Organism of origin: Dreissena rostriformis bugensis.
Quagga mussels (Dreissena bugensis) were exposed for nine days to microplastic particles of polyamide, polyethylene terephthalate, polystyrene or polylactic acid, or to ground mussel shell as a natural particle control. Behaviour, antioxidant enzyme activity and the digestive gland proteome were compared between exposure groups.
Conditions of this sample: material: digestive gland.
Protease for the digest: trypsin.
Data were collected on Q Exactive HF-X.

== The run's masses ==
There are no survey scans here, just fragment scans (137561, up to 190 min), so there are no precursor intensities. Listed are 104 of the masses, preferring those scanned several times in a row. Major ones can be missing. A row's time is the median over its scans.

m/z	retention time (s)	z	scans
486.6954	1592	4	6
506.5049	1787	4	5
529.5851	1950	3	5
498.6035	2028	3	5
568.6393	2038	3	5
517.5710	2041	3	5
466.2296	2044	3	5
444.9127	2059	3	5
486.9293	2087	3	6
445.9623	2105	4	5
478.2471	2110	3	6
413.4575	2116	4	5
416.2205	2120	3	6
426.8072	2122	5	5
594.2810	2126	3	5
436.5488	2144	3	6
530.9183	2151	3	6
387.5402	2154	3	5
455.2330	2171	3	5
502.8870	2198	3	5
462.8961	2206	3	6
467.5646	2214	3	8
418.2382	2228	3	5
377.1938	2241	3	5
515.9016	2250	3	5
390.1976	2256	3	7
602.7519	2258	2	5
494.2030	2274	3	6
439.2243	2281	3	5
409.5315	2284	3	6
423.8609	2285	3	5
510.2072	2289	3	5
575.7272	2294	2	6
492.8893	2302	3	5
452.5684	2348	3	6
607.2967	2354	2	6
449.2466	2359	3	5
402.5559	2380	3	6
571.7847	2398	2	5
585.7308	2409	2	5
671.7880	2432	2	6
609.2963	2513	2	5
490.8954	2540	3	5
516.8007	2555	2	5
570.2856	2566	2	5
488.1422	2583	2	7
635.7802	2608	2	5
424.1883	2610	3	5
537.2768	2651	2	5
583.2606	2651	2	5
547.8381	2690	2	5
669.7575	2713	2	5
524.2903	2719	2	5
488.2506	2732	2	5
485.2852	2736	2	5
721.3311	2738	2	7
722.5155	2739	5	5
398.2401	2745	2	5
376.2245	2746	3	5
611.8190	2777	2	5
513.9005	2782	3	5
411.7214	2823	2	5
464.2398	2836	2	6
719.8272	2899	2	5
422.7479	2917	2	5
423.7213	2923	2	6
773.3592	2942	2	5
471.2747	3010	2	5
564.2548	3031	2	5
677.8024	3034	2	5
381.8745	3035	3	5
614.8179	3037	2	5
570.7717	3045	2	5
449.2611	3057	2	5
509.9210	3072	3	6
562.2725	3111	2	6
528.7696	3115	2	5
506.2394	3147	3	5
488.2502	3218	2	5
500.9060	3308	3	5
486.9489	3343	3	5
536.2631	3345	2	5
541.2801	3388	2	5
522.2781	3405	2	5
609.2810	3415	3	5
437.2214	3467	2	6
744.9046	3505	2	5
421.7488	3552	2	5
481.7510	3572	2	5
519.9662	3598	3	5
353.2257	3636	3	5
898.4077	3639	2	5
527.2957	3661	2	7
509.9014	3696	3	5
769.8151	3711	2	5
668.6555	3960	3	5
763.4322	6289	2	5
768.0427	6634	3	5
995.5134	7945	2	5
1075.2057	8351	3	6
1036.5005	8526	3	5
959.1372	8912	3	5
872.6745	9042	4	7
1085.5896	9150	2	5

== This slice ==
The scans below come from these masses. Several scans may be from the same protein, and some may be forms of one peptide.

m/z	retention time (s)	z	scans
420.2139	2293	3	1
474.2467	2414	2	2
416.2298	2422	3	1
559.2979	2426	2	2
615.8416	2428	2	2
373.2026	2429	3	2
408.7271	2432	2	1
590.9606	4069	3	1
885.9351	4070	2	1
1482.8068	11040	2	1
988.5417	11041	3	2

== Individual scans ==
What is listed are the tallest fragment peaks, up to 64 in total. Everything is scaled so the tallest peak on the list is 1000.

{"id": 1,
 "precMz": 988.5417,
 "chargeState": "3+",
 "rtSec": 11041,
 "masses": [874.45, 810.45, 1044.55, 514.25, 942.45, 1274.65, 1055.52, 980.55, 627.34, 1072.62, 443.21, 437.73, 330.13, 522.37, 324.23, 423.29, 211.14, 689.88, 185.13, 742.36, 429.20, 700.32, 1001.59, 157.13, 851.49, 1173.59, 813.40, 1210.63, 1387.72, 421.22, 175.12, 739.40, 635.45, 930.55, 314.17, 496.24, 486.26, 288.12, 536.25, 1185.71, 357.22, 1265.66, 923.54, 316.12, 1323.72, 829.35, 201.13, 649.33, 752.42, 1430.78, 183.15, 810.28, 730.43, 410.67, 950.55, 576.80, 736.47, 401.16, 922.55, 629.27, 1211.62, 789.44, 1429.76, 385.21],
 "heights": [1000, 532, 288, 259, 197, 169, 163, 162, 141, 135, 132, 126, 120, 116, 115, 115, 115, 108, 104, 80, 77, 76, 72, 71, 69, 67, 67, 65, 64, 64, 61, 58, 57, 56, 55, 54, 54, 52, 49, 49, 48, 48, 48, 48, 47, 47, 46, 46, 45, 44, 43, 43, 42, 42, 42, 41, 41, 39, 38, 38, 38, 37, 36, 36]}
Ion assignments: [(175.12, "y1"), (185.13, "b2"), (314.17, "b3"), (443.21, "b4"), (514.25, "b5"), (627.34, "b6"), (742.36, "b7"), (813.40, "b8"), (942.45, "b9"), (1055.52, "b10"), (1265.66, "b12"), (496.24, "b5-H2O"), (157.13, "a2"), (486.26, "a5"), (288.12, "int TEG"), (316.12, "int DAE"), (324.23, "int IPL"), (330.13, "int EEA"), (423.29, "int PLIV"), (429.20, "int EAID"), (522.37, "int PLIVV"), (635.45, "int PLIVVI")]
Putative IDs:
1. AIEEAIDAEIPLIVVITEGIPQQDMVR as its M+1 isotope (prob. 85%)
From: Succinate--CoA ligase [ADP/GDP-forming] subunit alpha, mitochondrial (DPMN_165369, A0A9D4IWB7, Dreissena polymorpha)

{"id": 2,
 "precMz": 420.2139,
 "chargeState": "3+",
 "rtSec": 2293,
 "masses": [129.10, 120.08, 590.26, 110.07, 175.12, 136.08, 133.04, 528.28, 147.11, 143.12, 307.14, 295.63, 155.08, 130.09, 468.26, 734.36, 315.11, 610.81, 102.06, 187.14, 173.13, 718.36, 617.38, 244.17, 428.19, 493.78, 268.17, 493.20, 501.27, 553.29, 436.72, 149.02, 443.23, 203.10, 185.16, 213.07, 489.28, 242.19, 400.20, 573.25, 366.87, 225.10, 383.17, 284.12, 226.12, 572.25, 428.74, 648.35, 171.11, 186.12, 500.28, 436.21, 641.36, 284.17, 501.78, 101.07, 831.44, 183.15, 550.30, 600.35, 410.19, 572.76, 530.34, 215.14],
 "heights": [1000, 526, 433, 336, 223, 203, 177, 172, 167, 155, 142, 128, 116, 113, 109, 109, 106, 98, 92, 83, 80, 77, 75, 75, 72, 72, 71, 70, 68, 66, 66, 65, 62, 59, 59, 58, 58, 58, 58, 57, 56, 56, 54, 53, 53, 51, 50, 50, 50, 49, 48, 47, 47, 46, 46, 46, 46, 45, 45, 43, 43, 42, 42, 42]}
Ion assignments: [(147.11, "y1"), (307.14, "y2"), (493.20, "y4"), (590.26, "y5"), (295.63, "y5++"), (718.36, "y6"), (831.44, "y7"), (501.27, "y9++"), (366.87, "y10+++"), (315.11, "b3"), (428.19, "b4"), (129.10, "y1-H2O"), (130.09, "y1-NH3"), (572.25, "y5-H2O"), (410.19, "b4-H2O"), (133.04, "a1"), (400.20, "a4"), (268.17, "int PGI"), (284.12, "int PGE"), (102.06, "imm. E")]
Putative IDs:
1. C[Carbamidomethyl]PGIIKPGEC[Carbamidomethyl]K (prob. 99%)
From: Succinate--CoA ligase [ADP/GDP-forming] subunit alpha, mitochondrial (DPMN_165369, A0A9D4IWB7, Dreissena polymorpha)

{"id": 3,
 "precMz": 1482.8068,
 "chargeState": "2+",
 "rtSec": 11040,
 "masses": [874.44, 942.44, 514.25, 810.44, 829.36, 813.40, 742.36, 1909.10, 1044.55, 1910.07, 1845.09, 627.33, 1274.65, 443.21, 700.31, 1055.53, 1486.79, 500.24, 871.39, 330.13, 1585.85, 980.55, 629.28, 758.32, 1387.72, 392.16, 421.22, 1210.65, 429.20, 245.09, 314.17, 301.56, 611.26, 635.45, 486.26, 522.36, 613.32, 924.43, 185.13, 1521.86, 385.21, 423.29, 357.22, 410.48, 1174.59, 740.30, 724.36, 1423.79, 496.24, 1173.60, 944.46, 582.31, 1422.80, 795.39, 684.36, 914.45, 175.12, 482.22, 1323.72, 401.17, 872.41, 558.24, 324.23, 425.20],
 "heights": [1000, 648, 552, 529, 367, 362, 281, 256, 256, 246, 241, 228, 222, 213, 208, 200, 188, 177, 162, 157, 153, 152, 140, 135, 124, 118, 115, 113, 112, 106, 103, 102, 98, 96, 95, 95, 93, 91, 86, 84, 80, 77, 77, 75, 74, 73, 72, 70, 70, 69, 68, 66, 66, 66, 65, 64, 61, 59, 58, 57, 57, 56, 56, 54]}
Ion assignments: [(175.12, "y1"), (185.13, "b2"), (314.17, "b3"), (443.21, "b4"), (514.25, "b5"), (627.33, "b6"), (742.36, "b7"), (813.40, "b8"), (942.44, "b9"), (1055.53, "b10"), (425.20, "b4-H2O"), (496.24, "b5-H2O"), (724.36, "b7-H2O"), (795.39, "b8-H2O"), (924.43, "b9-H2O"), (486.26, "a5"), (914.45, "a9"), (324.23, "int IPL"), (330.13, "int EEA"), (423.29, "int PLIV"), (429.20, "int EAID"), (522.36, "int PLIVV"), (635.45, "int PLIVVI")]
Putative IDs:
1. AIEEAIDAEIPLIVVITEGIPQQDMVR as its M+2 isotope (prob. 85%)
From: Succinate--CoA ligase [ADP/GDP-forming] subunit alpha, mitochondrial (DPMN_165369, A0A9D4IWB7, Dreissena polymorpha)

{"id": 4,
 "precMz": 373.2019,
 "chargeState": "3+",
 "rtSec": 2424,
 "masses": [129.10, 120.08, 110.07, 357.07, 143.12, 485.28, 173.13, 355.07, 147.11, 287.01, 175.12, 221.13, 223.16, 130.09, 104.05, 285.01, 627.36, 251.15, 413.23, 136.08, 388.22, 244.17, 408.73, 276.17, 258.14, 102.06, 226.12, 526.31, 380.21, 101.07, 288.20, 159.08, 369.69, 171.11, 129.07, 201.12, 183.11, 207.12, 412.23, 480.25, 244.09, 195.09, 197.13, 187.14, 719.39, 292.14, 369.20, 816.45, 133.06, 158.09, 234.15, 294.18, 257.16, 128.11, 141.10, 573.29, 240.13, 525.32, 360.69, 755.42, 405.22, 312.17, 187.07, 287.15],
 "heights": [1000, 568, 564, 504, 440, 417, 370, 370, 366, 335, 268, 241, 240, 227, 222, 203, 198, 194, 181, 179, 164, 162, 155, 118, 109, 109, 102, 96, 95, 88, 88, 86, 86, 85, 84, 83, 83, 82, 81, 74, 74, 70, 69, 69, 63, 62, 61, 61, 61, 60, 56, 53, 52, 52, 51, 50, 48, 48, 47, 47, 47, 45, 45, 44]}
Ion assignments: [(147.11, "y1"), (412.23, "y3"), (525.32, "y4"), (719.39, "y6"), (816.45, "y7"), (408.73, "y7++"), (171.11, "b2"), (129.10, "y1-H2O"), (130.09, "y1-NH3"), (257.16, "y2-H2O"), (258.14, "y2-NH3"), (143.12, "a2"), (292.14, "int PGH"), (405.22, "int PGHI"), (101.07, "imm. Q"), (104.05, "imm. M"), (110.07, "imm. H")]
Putative IDs:
1. GIMPGHIHQK (prob. 90%)
From: Succinate--CoA ligase [ADP/GDP-forming] subunit alpha, mitochondrial (DPMN_165369, A0A9D4IWB7, Dreissena polymorpha)

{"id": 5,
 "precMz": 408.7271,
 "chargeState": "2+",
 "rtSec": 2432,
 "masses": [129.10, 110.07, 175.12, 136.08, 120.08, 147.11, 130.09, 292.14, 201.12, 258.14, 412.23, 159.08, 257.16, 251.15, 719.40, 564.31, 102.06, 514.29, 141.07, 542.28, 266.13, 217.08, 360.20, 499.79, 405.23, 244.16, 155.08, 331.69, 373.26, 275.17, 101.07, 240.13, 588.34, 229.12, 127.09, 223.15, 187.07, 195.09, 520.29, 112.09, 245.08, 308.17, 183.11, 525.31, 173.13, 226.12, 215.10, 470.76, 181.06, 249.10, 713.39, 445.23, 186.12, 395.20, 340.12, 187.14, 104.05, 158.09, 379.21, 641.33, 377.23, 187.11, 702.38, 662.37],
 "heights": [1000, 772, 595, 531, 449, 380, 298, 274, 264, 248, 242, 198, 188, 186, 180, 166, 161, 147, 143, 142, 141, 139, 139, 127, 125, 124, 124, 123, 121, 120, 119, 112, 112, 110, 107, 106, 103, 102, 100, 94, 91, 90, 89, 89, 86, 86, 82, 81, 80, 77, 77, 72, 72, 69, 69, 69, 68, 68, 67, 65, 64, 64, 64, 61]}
Against scan 4, the neutral mass is about 301.14 Da lighter. The peaks in common include scan 4's y1, y3, y4 and y6.
Ion assignments: [(147.11, "y1"), (275.17, "y2"), (412.23, "y3"), (525.31, "y4"), (662.37, "y5"), (331.69, "y5++"), (719.40, "y6"), (360.20, "y6++"), (155.08, "b2"), (292.14, "b3"), (405.23, "b4"), (542.28, "b5"), (129.10, "y1-H2O"), (130.09, "y1-NH3"), (257.16, "y2-H2O"), (258.14, "y2-NH3"), (395.20, "y3-NH3"), (127.09, "a2"), (377.23, "a4"), (308.17, "int GHI"), (379.21, "int IHQ"), (445.23, "int GHIH"), (101.07, "imm. Q"), (110.07, "imm. H")]
Putative IDs:
1. PGHIHQK (prob. 99%)
From: Succinate--CoA ligase [ADP/GDP-forming] subunit alpha, mitochondrial (DPMN_165369, A0A9D4IWB7, Dreissena polymorpha)

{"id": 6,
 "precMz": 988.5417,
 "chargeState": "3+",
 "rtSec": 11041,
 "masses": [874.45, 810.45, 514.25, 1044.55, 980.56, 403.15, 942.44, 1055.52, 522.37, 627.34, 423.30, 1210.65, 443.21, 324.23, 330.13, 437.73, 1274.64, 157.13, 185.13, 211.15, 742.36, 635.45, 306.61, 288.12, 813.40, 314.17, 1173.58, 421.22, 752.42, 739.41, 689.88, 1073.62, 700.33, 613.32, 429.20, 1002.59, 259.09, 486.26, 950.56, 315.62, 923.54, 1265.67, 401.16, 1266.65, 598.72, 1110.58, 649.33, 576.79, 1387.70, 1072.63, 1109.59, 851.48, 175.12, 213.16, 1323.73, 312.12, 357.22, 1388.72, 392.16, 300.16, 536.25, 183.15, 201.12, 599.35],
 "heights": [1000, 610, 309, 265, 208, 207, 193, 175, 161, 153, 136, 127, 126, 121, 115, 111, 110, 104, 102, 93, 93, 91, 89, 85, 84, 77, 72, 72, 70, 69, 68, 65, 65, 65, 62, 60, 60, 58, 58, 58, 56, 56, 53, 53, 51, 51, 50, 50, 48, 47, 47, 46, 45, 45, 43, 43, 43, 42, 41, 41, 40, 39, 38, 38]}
Ion assignments: [(175.12, "y1"), (185.13, "b2"), (314.17, "b3"), (443.21, "b4"), (514.25, "b5"), (627.34, "b6"), (742.36, "b7"), (813.40, "b8"), (942.44, "b9"), (1055.52, "b10"), (1265.67, "b12"), (157.13, "a2"), (486.26, "a5"), (288.12, "int TEG"), (300.16, "int AID"), (312.12, "int EEA-H2O"), (324.23, "int IPL"), (330.13, "int EEA"), (423.30, "int PLIV"), (429.20, "int EAID"), (522.37, "int PLIVV"), (635.45, "int PLIVVI")]
Putative IDs:
1. AIEEAIDAEIPLIVVITEGIPQQDMVR as its M+1 isotope (prob. 70%)
2. AIEEAIDAEIPLIVVITEGIPQ[Deamidated]QDMVR (prob. 10%)
3. AIEEAIDAEIPLIVVITEGIPQQ[Deamidated]DMVR (prob. 5%)
Deamidation and a 13C precursor both add about 1 Da.
From: Succinate--CoA ligase [ADP/GDP-forming] subunit alpha, mitochondrial (DPMN_165369, A0A9D4IWB7, Dreissena polymorpha)

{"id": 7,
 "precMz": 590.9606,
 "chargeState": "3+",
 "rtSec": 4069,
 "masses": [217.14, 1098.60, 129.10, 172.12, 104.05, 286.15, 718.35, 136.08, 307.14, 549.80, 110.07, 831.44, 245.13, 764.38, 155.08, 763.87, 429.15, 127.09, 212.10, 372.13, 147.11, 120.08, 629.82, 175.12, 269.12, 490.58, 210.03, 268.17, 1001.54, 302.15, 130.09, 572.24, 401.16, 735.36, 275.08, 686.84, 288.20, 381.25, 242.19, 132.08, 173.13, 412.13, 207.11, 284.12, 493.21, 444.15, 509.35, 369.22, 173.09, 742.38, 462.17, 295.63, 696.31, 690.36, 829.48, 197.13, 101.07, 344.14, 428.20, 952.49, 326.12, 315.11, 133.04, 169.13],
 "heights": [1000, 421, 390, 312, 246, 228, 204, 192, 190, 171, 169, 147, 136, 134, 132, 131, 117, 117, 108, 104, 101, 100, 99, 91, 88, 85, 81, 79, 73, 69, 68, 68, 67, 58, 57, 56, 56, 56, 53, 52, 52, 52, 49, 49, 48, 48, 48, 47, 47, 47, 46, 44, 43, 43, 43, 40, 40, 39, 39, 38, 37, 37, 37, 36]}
Compared with scan 2, the neutral mass is about 512.24 Da heavier. Recurring here: scan 2's y1, y2, y4, y5++, y6 and y7.
Ion assignments: [(147.11, "y1"), (307.14, "y2"), (493.21, "y4"), (295.63, "y5++"), (718.35, "y6"), (831.44, "y7"), (1001.54, "y9"), (1098.60, "y10"), (549.80, "y10++"), (629.82, "y11++"), (686.84, "y12++"), (735.36, "y13++"), (490.58, "y13+++"), (763.87, "y14++"), (245.13, "b2"), (302.15, "b3"), (129.10, "y1-H2O"), (130.09, "y1-NH3"), (217.14, "a2"), (127.09, "int GP-CO"), (155.08, "int GP"), (212.10, "int PN"), (242.19, "int IK"), (268.17, "int LGP"), (269.12, "int GPN"), (275.08, "int NC[Carbamidomethyl]"), (284.12, "int PGE"), (315.11, "int C[Carbamidomethyl]PG"), (372.13, "int PNC[Carbamidomethyl]"), (381.25, "int PGII"), (428.20, "int C[Carbamidomethyl]PGI"), (429.15, "int GPNC[Carbamidomethyl]"), (444.15, "int PGEC[Carbamidomethyl]"), (509.35, "int PGIIK"), (104.05, "imm. M"), (133.04, "imm. C(cam)"), (764.38, "y14++ isotope")]
Putative IDs:
1. MLGPNC[Carbamidomethyl]PGIIKPGEC[Carbamidomethyl]K (prob. 99%)
From: Succinate--CoA ligase [ADP/GDP-forming] subunit alpha, mitochondrial (DPMN_165369, A0A9D4IWB7, Dreissena polymorpha)

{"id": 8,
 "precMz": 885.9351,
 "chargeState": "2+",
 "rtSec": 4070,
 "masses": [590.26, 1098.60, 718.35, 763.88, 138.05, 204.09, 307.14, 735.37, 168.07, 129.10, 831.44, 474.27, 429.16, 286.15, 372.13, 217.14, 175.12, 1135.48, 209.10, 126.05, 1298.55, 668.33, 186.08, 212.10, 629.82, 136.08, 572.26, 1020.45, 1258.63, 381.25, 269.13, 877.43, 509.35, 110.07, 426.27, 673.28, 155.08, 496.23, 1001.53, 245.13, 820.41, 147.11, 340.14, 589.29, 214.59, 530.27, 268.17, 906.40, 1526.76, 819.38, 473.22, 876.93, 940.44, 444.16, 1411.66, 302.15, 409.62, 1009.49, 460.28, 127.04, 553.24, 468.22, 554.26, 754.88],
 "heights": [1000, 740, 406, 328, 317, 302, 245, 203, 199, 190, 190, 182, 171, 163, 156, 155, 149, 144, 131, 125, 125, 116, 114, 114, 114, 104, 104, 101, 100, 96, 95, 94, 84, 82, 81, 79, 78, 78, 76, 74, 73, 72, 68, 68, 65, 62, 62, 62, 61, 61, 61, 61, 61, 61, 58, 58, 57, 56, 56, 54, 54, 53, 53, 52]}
The same neutral mass as scan 7, at another charge and at about the same time. Recurring here: scan 7's y1, y2, y6, y7, y10, y11++, y13++ and y14++.
Ion assignments: [(147.11, "y1"), (307.14, "y2"), (590.26, "y5"), (718.35, "y6"), (831.44, "y7"), (1098.60, "y10"), (1258.63, "y11"), (629.82, "y11++"), (735.37, "y13++"), (763.88, "y14++"), (820.41, "y15++"), (245.13, "b2"), (302.15, "b3"), (673.28, "b6"), (940.44, "b9"), (129.10, "y1-H2O"), (572.26, "y5-H2O"), (496.23, "b5-NH3"), (217.14, "a2"), (876.93, "precursor-H2O++"), (877.43, "precursor-NH3++"), (155.08, "int GP"), (212.10, "int PN"), (268.17, "int LGP"), (269.13, "int GPN"), (372.13, "int PNC[Carbamidomethyl]"), (381.25, "int PGII"), (429.16, "int GPNC[Carbamidomethyl]"), (444.16, "int PGEC[Carbamidomethyl]"), (509.35, "int PGIIK")]
Putative IDs:
1. MLGPNC[Carbamidomethyl]PGIIKPGEC[Carbamidomethyl]K (prob. 99%)
From: Succinate--CoA ligase [ADP/GDP-forming] subunit alpha, mitochondrial (DPMN_165369, A0A9D4IWB7, Dreissena polymorpha)

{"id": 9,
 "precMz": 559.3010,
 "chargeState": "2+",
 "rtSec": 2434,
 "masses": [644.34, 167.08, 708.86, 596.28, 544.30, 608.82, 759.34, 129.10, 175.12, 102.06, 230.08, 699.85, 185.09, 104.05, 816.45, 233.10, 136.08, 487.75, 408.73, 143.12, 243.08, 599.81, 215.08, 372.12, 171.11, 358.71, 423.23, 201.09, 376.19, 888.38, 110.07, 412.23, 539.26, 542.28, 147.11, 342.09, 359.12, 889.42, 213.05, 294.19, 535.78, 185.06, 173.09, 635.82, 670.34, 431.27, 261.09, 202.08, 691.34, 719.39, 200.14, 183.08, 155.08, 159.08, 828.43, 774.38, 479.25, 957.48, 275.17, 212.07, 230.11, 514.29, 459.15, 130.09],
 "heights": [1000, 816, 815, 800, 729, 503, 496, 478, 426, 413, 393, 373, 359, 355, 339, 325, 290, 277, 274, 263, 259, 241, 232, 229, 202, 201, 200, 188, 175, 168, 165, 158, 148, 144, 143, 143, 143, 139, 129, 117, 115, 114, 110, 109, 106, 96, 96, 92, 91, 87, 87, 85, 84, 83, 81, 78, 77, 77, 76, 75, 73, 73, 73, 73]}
Same neutral mass as scan 4, in a different charge state and at about the same time. The peaks in common include scan 4's b2, y1, y3, y6, y7 and y7++.
Ion assignments: [(147.11, "y1"), (275.17, "y2"), (412.23, "y3"), (719.39, "y6"), (816.45, "y7"), (408.73, "y7++"), (171.11, "b2"), (129.10, "y1-H2O"), (130.09, "y1-NH3"), (143.12, "a2"), (104.05, "imm. M"), (110.07, "imm. H")]
Putative IDs:
1. GIMPGHIHQK (prob. 85%)
From: Succinate--CoA ligase [ADP/GDP-forming] subunit alpha, mitochondrial (DPMN_165369, A0A9D4IWB7, Dreissena polymorpha)

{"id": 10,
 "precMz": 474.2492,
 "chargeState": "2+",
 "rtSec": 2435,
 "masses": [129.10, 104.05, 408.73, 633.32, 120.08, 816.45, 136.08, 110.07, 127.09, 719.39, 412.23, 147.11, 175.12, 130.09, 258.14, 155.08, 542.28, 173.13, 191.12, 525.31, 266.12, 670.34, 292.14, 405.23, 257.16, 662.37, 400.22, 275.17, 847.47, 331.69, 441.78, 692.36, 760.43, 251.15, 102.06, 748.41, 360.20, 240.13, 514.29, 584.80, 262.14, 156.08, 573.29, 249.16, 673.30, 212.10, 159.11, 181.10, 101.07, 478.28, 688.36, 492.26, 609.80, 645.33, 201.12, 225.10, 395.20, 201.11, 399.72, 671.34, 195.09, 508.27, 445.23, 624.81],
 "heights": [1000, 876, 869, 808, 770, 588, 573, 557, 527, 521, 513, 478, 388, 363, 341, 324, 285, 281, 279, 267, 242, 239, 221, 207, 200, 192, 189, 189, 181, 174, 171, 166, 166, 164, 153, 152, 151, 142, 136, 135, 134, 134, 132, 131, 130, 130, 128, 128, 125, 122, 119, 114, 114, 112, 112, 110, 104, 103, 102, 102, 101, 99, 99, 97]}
Against scan 5, the neutral mass is about 131.04 Da heavier. The peaks in common include scan 5's y1, y2, y3, y4, y5, y5++, y6 and y6++.
Ion assignments: [(147.11, "y1"), (275.17, "y2"), (412.23, "y3"), (525.31, "y4"), (662.37, "y5"), (331.69, "y5++"), (719.39, "y6"), (360.20, "y6++"), (816.45, "y7"), (408.73, "y7++"), (129.10, "y1-H2O"), (130.09, "y1-NH3"), (257.16, "y2-H2O"), (258.14, "y2-NH3"), (395.20, "y3-NH3"), (201.11, "a2"), (292.14, "int PGH"), (405.23, "int PGHI"), (445.23, "int GHIH"), (542.28, "int PGHIH"), (670.34, "int PGHIHQ"), (101.07, "imm. Q"), (104.05, "imm. M"), (110.07, "imm. H")]
Putative IDs:
1. MPGHIHQK (prob. 99%)
From: Succinate--CoA ligase [ADP/GDP-forming] subunit alpha, mitochondrial (DPMN_165369, A0A9D4IWB7, Dreissena polymorpha)

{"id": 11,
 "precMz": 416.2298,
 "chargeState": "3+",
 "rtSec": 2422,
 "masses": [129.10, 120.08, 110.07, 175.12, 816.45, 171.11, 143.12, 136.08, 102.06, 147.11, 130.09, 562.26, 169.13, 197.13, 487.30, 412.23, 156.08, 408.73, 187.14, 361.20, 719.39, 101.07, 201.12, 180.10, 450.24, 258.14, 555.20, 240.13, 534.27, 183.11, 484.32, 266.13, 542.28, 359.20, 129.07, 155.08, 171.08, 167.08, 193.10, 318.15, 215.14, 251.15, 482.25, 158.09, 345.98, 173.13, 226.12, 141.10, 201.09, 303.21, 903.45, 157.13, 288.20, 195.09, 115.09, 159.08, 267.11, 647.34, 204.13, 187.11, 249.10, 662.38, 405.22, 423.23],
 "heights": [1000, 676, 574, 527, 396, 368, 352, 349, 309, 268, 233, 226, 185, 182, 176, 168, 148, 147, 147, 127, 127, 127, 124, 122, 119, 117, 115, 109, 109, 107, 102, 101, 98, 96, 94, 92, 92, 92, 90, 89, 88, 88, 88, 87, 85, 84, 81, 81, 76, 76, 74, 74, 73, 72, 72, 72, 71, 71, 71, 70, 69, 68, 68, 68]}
Against scan 9, this peptide measures about 129.08 Da heavier. Recurring here: that scan's y1, y3, y6, y7 and y7++.
Ion assignments: [(147.11, "y1"), (412.23, "y3"), (662.38, "y5"), (719.39, "y6"), (816.45, "y7"), (408.73, "y7++"), (482.25, "y8++"), (171.11, "b2"), (129.10, "y1-H2O"), (130.09, "y1-NH3"), (258.14, "y2-NH3"), (450.24, "y8-CH4SO++"), (143.12, "a2"), (318.15, "int GIM[Oxidation]"), (405.22, "int PGHI"), (542.28, "int PGHIH"), (101.07, "imm. Q"), (110.07, "imm. H")]
Putative IDs:
1. IGIM[Oxidation]PGHIHQK (prob. 99%)
From: Succinate--CoA ligase [ADP/GDP-forming] subunit alpha, mitochondrial (DPMN_165369, A0A9D4IWB7, Dreissena polymorpha)

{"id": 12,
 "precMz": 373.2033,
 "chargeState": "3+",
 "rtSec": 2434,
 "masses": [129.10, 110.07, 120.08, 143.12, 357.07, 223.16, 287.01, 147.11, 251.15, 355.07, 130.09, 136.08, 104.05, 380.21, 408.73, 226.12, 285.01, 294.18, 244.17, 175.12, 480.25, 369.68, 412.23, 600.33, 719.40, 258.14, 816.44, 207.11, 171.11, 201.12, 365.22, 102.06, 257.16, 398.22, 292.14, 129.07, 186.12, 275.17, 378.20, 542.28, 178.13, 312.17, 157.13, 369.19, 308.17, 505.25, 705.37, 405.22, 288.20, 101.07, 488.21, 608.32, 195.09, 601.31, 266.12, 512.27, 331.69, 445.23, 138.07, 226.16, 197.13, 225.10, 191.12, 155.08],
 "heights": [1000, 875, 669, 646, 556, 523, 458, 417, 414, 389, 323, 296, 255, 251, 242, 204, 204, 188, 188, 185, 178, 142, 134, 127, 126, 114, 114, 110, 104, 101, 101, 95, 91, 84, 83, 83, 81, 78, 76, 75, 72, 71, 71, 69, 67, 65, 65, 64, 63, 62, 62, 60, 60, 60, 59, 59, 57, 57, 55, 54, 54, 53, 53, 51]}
The same neutral mass as scan 9, in a different charge state and at about the same time. Shared peaks include scan 9's b2, y1, y2, y3, y6, y7 and y7++.
Ion assignments: [(147.11, "y1"), (275.17, "y2"), (412.23, "y3"), (331.69, "y5++"), (719.40, "y6"), (816.44, "y7"), (408.73, "y7++"), (171.11, "b2"), (129.10, "y1-H2O"), (130.09, "y1-NH3"), (257.16, "y2-H2O"), (258.14, "y2-NH3"), (143.12, "a2"), (292.14, "int PGH"), (445.23, "int GHIH"), (542.28, "int PGHIH"), (101.07, "imm. Q"), (104.05, "imm. M"), (110.07, "imm. H")]
Putative IDs:
1. GIMPGHIHQK (prob. 99%)
From: Succinate--CoA ligase [ADP/GDP-forming] subunit alpha, mitochondrial (DPMN_165369, A0A9D4IWB7, Dreissena polymorpha)

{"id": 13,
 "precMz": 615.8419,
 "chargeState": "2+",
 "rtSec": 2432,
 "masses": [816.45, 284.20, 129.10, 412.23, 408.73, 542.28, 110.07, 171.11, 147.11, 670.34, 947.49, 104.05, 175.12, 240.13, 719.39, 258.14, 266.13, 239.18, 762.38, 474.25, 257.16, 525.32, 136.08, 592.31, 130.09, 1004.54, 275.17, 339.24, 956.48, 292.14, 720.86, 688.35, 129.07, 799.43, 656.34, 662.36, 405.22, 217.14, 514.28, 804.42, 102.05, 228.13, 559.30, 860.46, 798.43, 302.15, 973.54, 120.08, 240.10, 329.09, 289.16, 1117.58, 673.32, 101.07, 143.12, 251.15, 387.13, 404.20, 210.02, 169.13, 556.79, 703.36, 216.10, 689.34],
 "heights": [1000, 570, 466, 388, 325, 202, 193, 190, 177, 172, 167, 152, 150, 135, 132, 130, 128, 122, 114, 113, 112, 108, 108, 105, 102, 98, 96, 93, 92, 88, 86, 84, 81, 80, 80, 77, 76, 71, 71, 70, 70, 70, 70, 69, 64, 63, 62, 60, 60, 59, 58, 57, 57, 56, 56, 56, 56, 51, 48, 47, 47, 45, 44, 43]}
Against scan 11, this peptide measures about 16.00 Da lighter. Recurring here: that scan's b2, y1, y3, y6, y7 and y7++. Shifted by that mass, divided by the ion's charge: scan 11's y8++ to 474.25.
Ion assignments: [(147.11, "y1"), (275.17, "y2"), (412.23, "y3"), (525.32, "y4"), (719.39, "y6"), (816.45, "y7"), (408.73, "y7++"), (947.49, "y8"), (474.25, "y8++"), (559.30, "y10++"), (171.11, "b2"), (284.20, "b3"), (129.10, "y1-H2O"), (130.09, "y1-NH3"), (257.16, "y2-H2O"), (258.14, "y2-NH3"), (143.12, "a2"), (251.15, "int HI"), (266.13, "int HQ"), (292.14, "int PGH"), (302.15, "int GIM"), (405.22, "int PGHI"), (542.28, "int PGHIH"), (670.34, "int PGHIHQ"), (101.07, "imm. Q"), (104.05, "imm. M"), (110.07, "imm. H")]
Putative IDs:
1. IGIMPGHIHQK (prob. 99%)
From: Succinate--CoA ligase [ADP/GDP-forming] subunit alpha, mitochondrial (DPMN_165369, A0A9D4IWB7, Dreissena polymorpha)

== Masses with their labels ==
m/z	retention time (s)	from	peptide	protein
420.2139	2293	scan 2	C[Carbamidomethyl]PGIIKPGEC[Carbamidomethyl]K	Succinate--CoA ligase [ADP/GDP-forming] subunit alpha, mitochondrial (A0A9D4IWB7)
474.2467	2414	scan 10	MPGHIHQK	Succinate--CoA ligase [ADP/GDP-forming] subunit alpha, mitochondrial (A0A9D4IWB7)
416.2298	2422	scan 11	IGIM[Oxidation]PGHIHQK	Succinate--CoA ligase [ADP/GDP-forming] subunit alpha, mitochondrial (A0A9D4IWB7)
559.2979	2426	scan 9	GIMPGHIHQK	Succinate--CoA ligase [ADP/GDP-forming] subunit alpha, mitochondrial (A0A9D4IWB7)
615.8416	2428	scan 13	IGIMPGHIHQK	Succinate--CoA ligase [ADP/GDP-forming] subunit alpha, mitochondrial (A0A9D4IWB7)
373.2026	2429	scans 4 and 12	GIMPGHIHQK	Succinate--CoA ligase [ADP/GDP-forming] subunit alpha, mitochondrial (A0A9D4IWB7)
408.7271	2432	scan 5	PGHIHQK	Succinate--CoA ligase [ADP/GDP-forming] subunit alpha, mitochondrial (A0A9D4IWB7)
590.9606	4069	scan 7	MLGPNC[Carbamidomethyl]PGIIKPGEC[Carbamidomethyl]K	Succinate--CoA ligase [ADP/GDP-forming] subunit alpha, mitochondrial (A0A9D4IWB7)
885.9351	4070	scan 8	MLGPNC[Carbamidomethyl]PGIIKPGEC[Carbamidomethyl]K	Succinate--CoA ligase [ADP/GDP-forming] subunit alpha, mitochondrial (A0A9D4IWB7)
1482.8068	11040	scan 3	AIEEAIDAEIPLIVVITEGIPQQDMVR as its M+2 isotope	Succinate--CoA ligase [ADP/GDP-forming] subunit alpha, mitochondrial (A0A9D4IWB7)
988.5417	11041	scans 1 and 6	AIEEAIDAEIPLIVVITEGIPQQDMVR as its M+1 isotope	Succinate--CoA ligase [ADP/GDP-forming] subunit alpha, mitochondrial (A0A9D4IWB7)

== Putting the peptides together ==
- Scans 1, 2, 3, 4, 5, 6, 7, 8, 9, 10, 11, 12 and 13: 7 peptides of Succinate--CoA ligase [ADP/GDP-forming] subunit alpha, mitochondrial (DPMN_165369, A0A9D4IWB7, Dreissena polymorpha). These scans cover residues 107-133 and 146-172 of its 325 residues.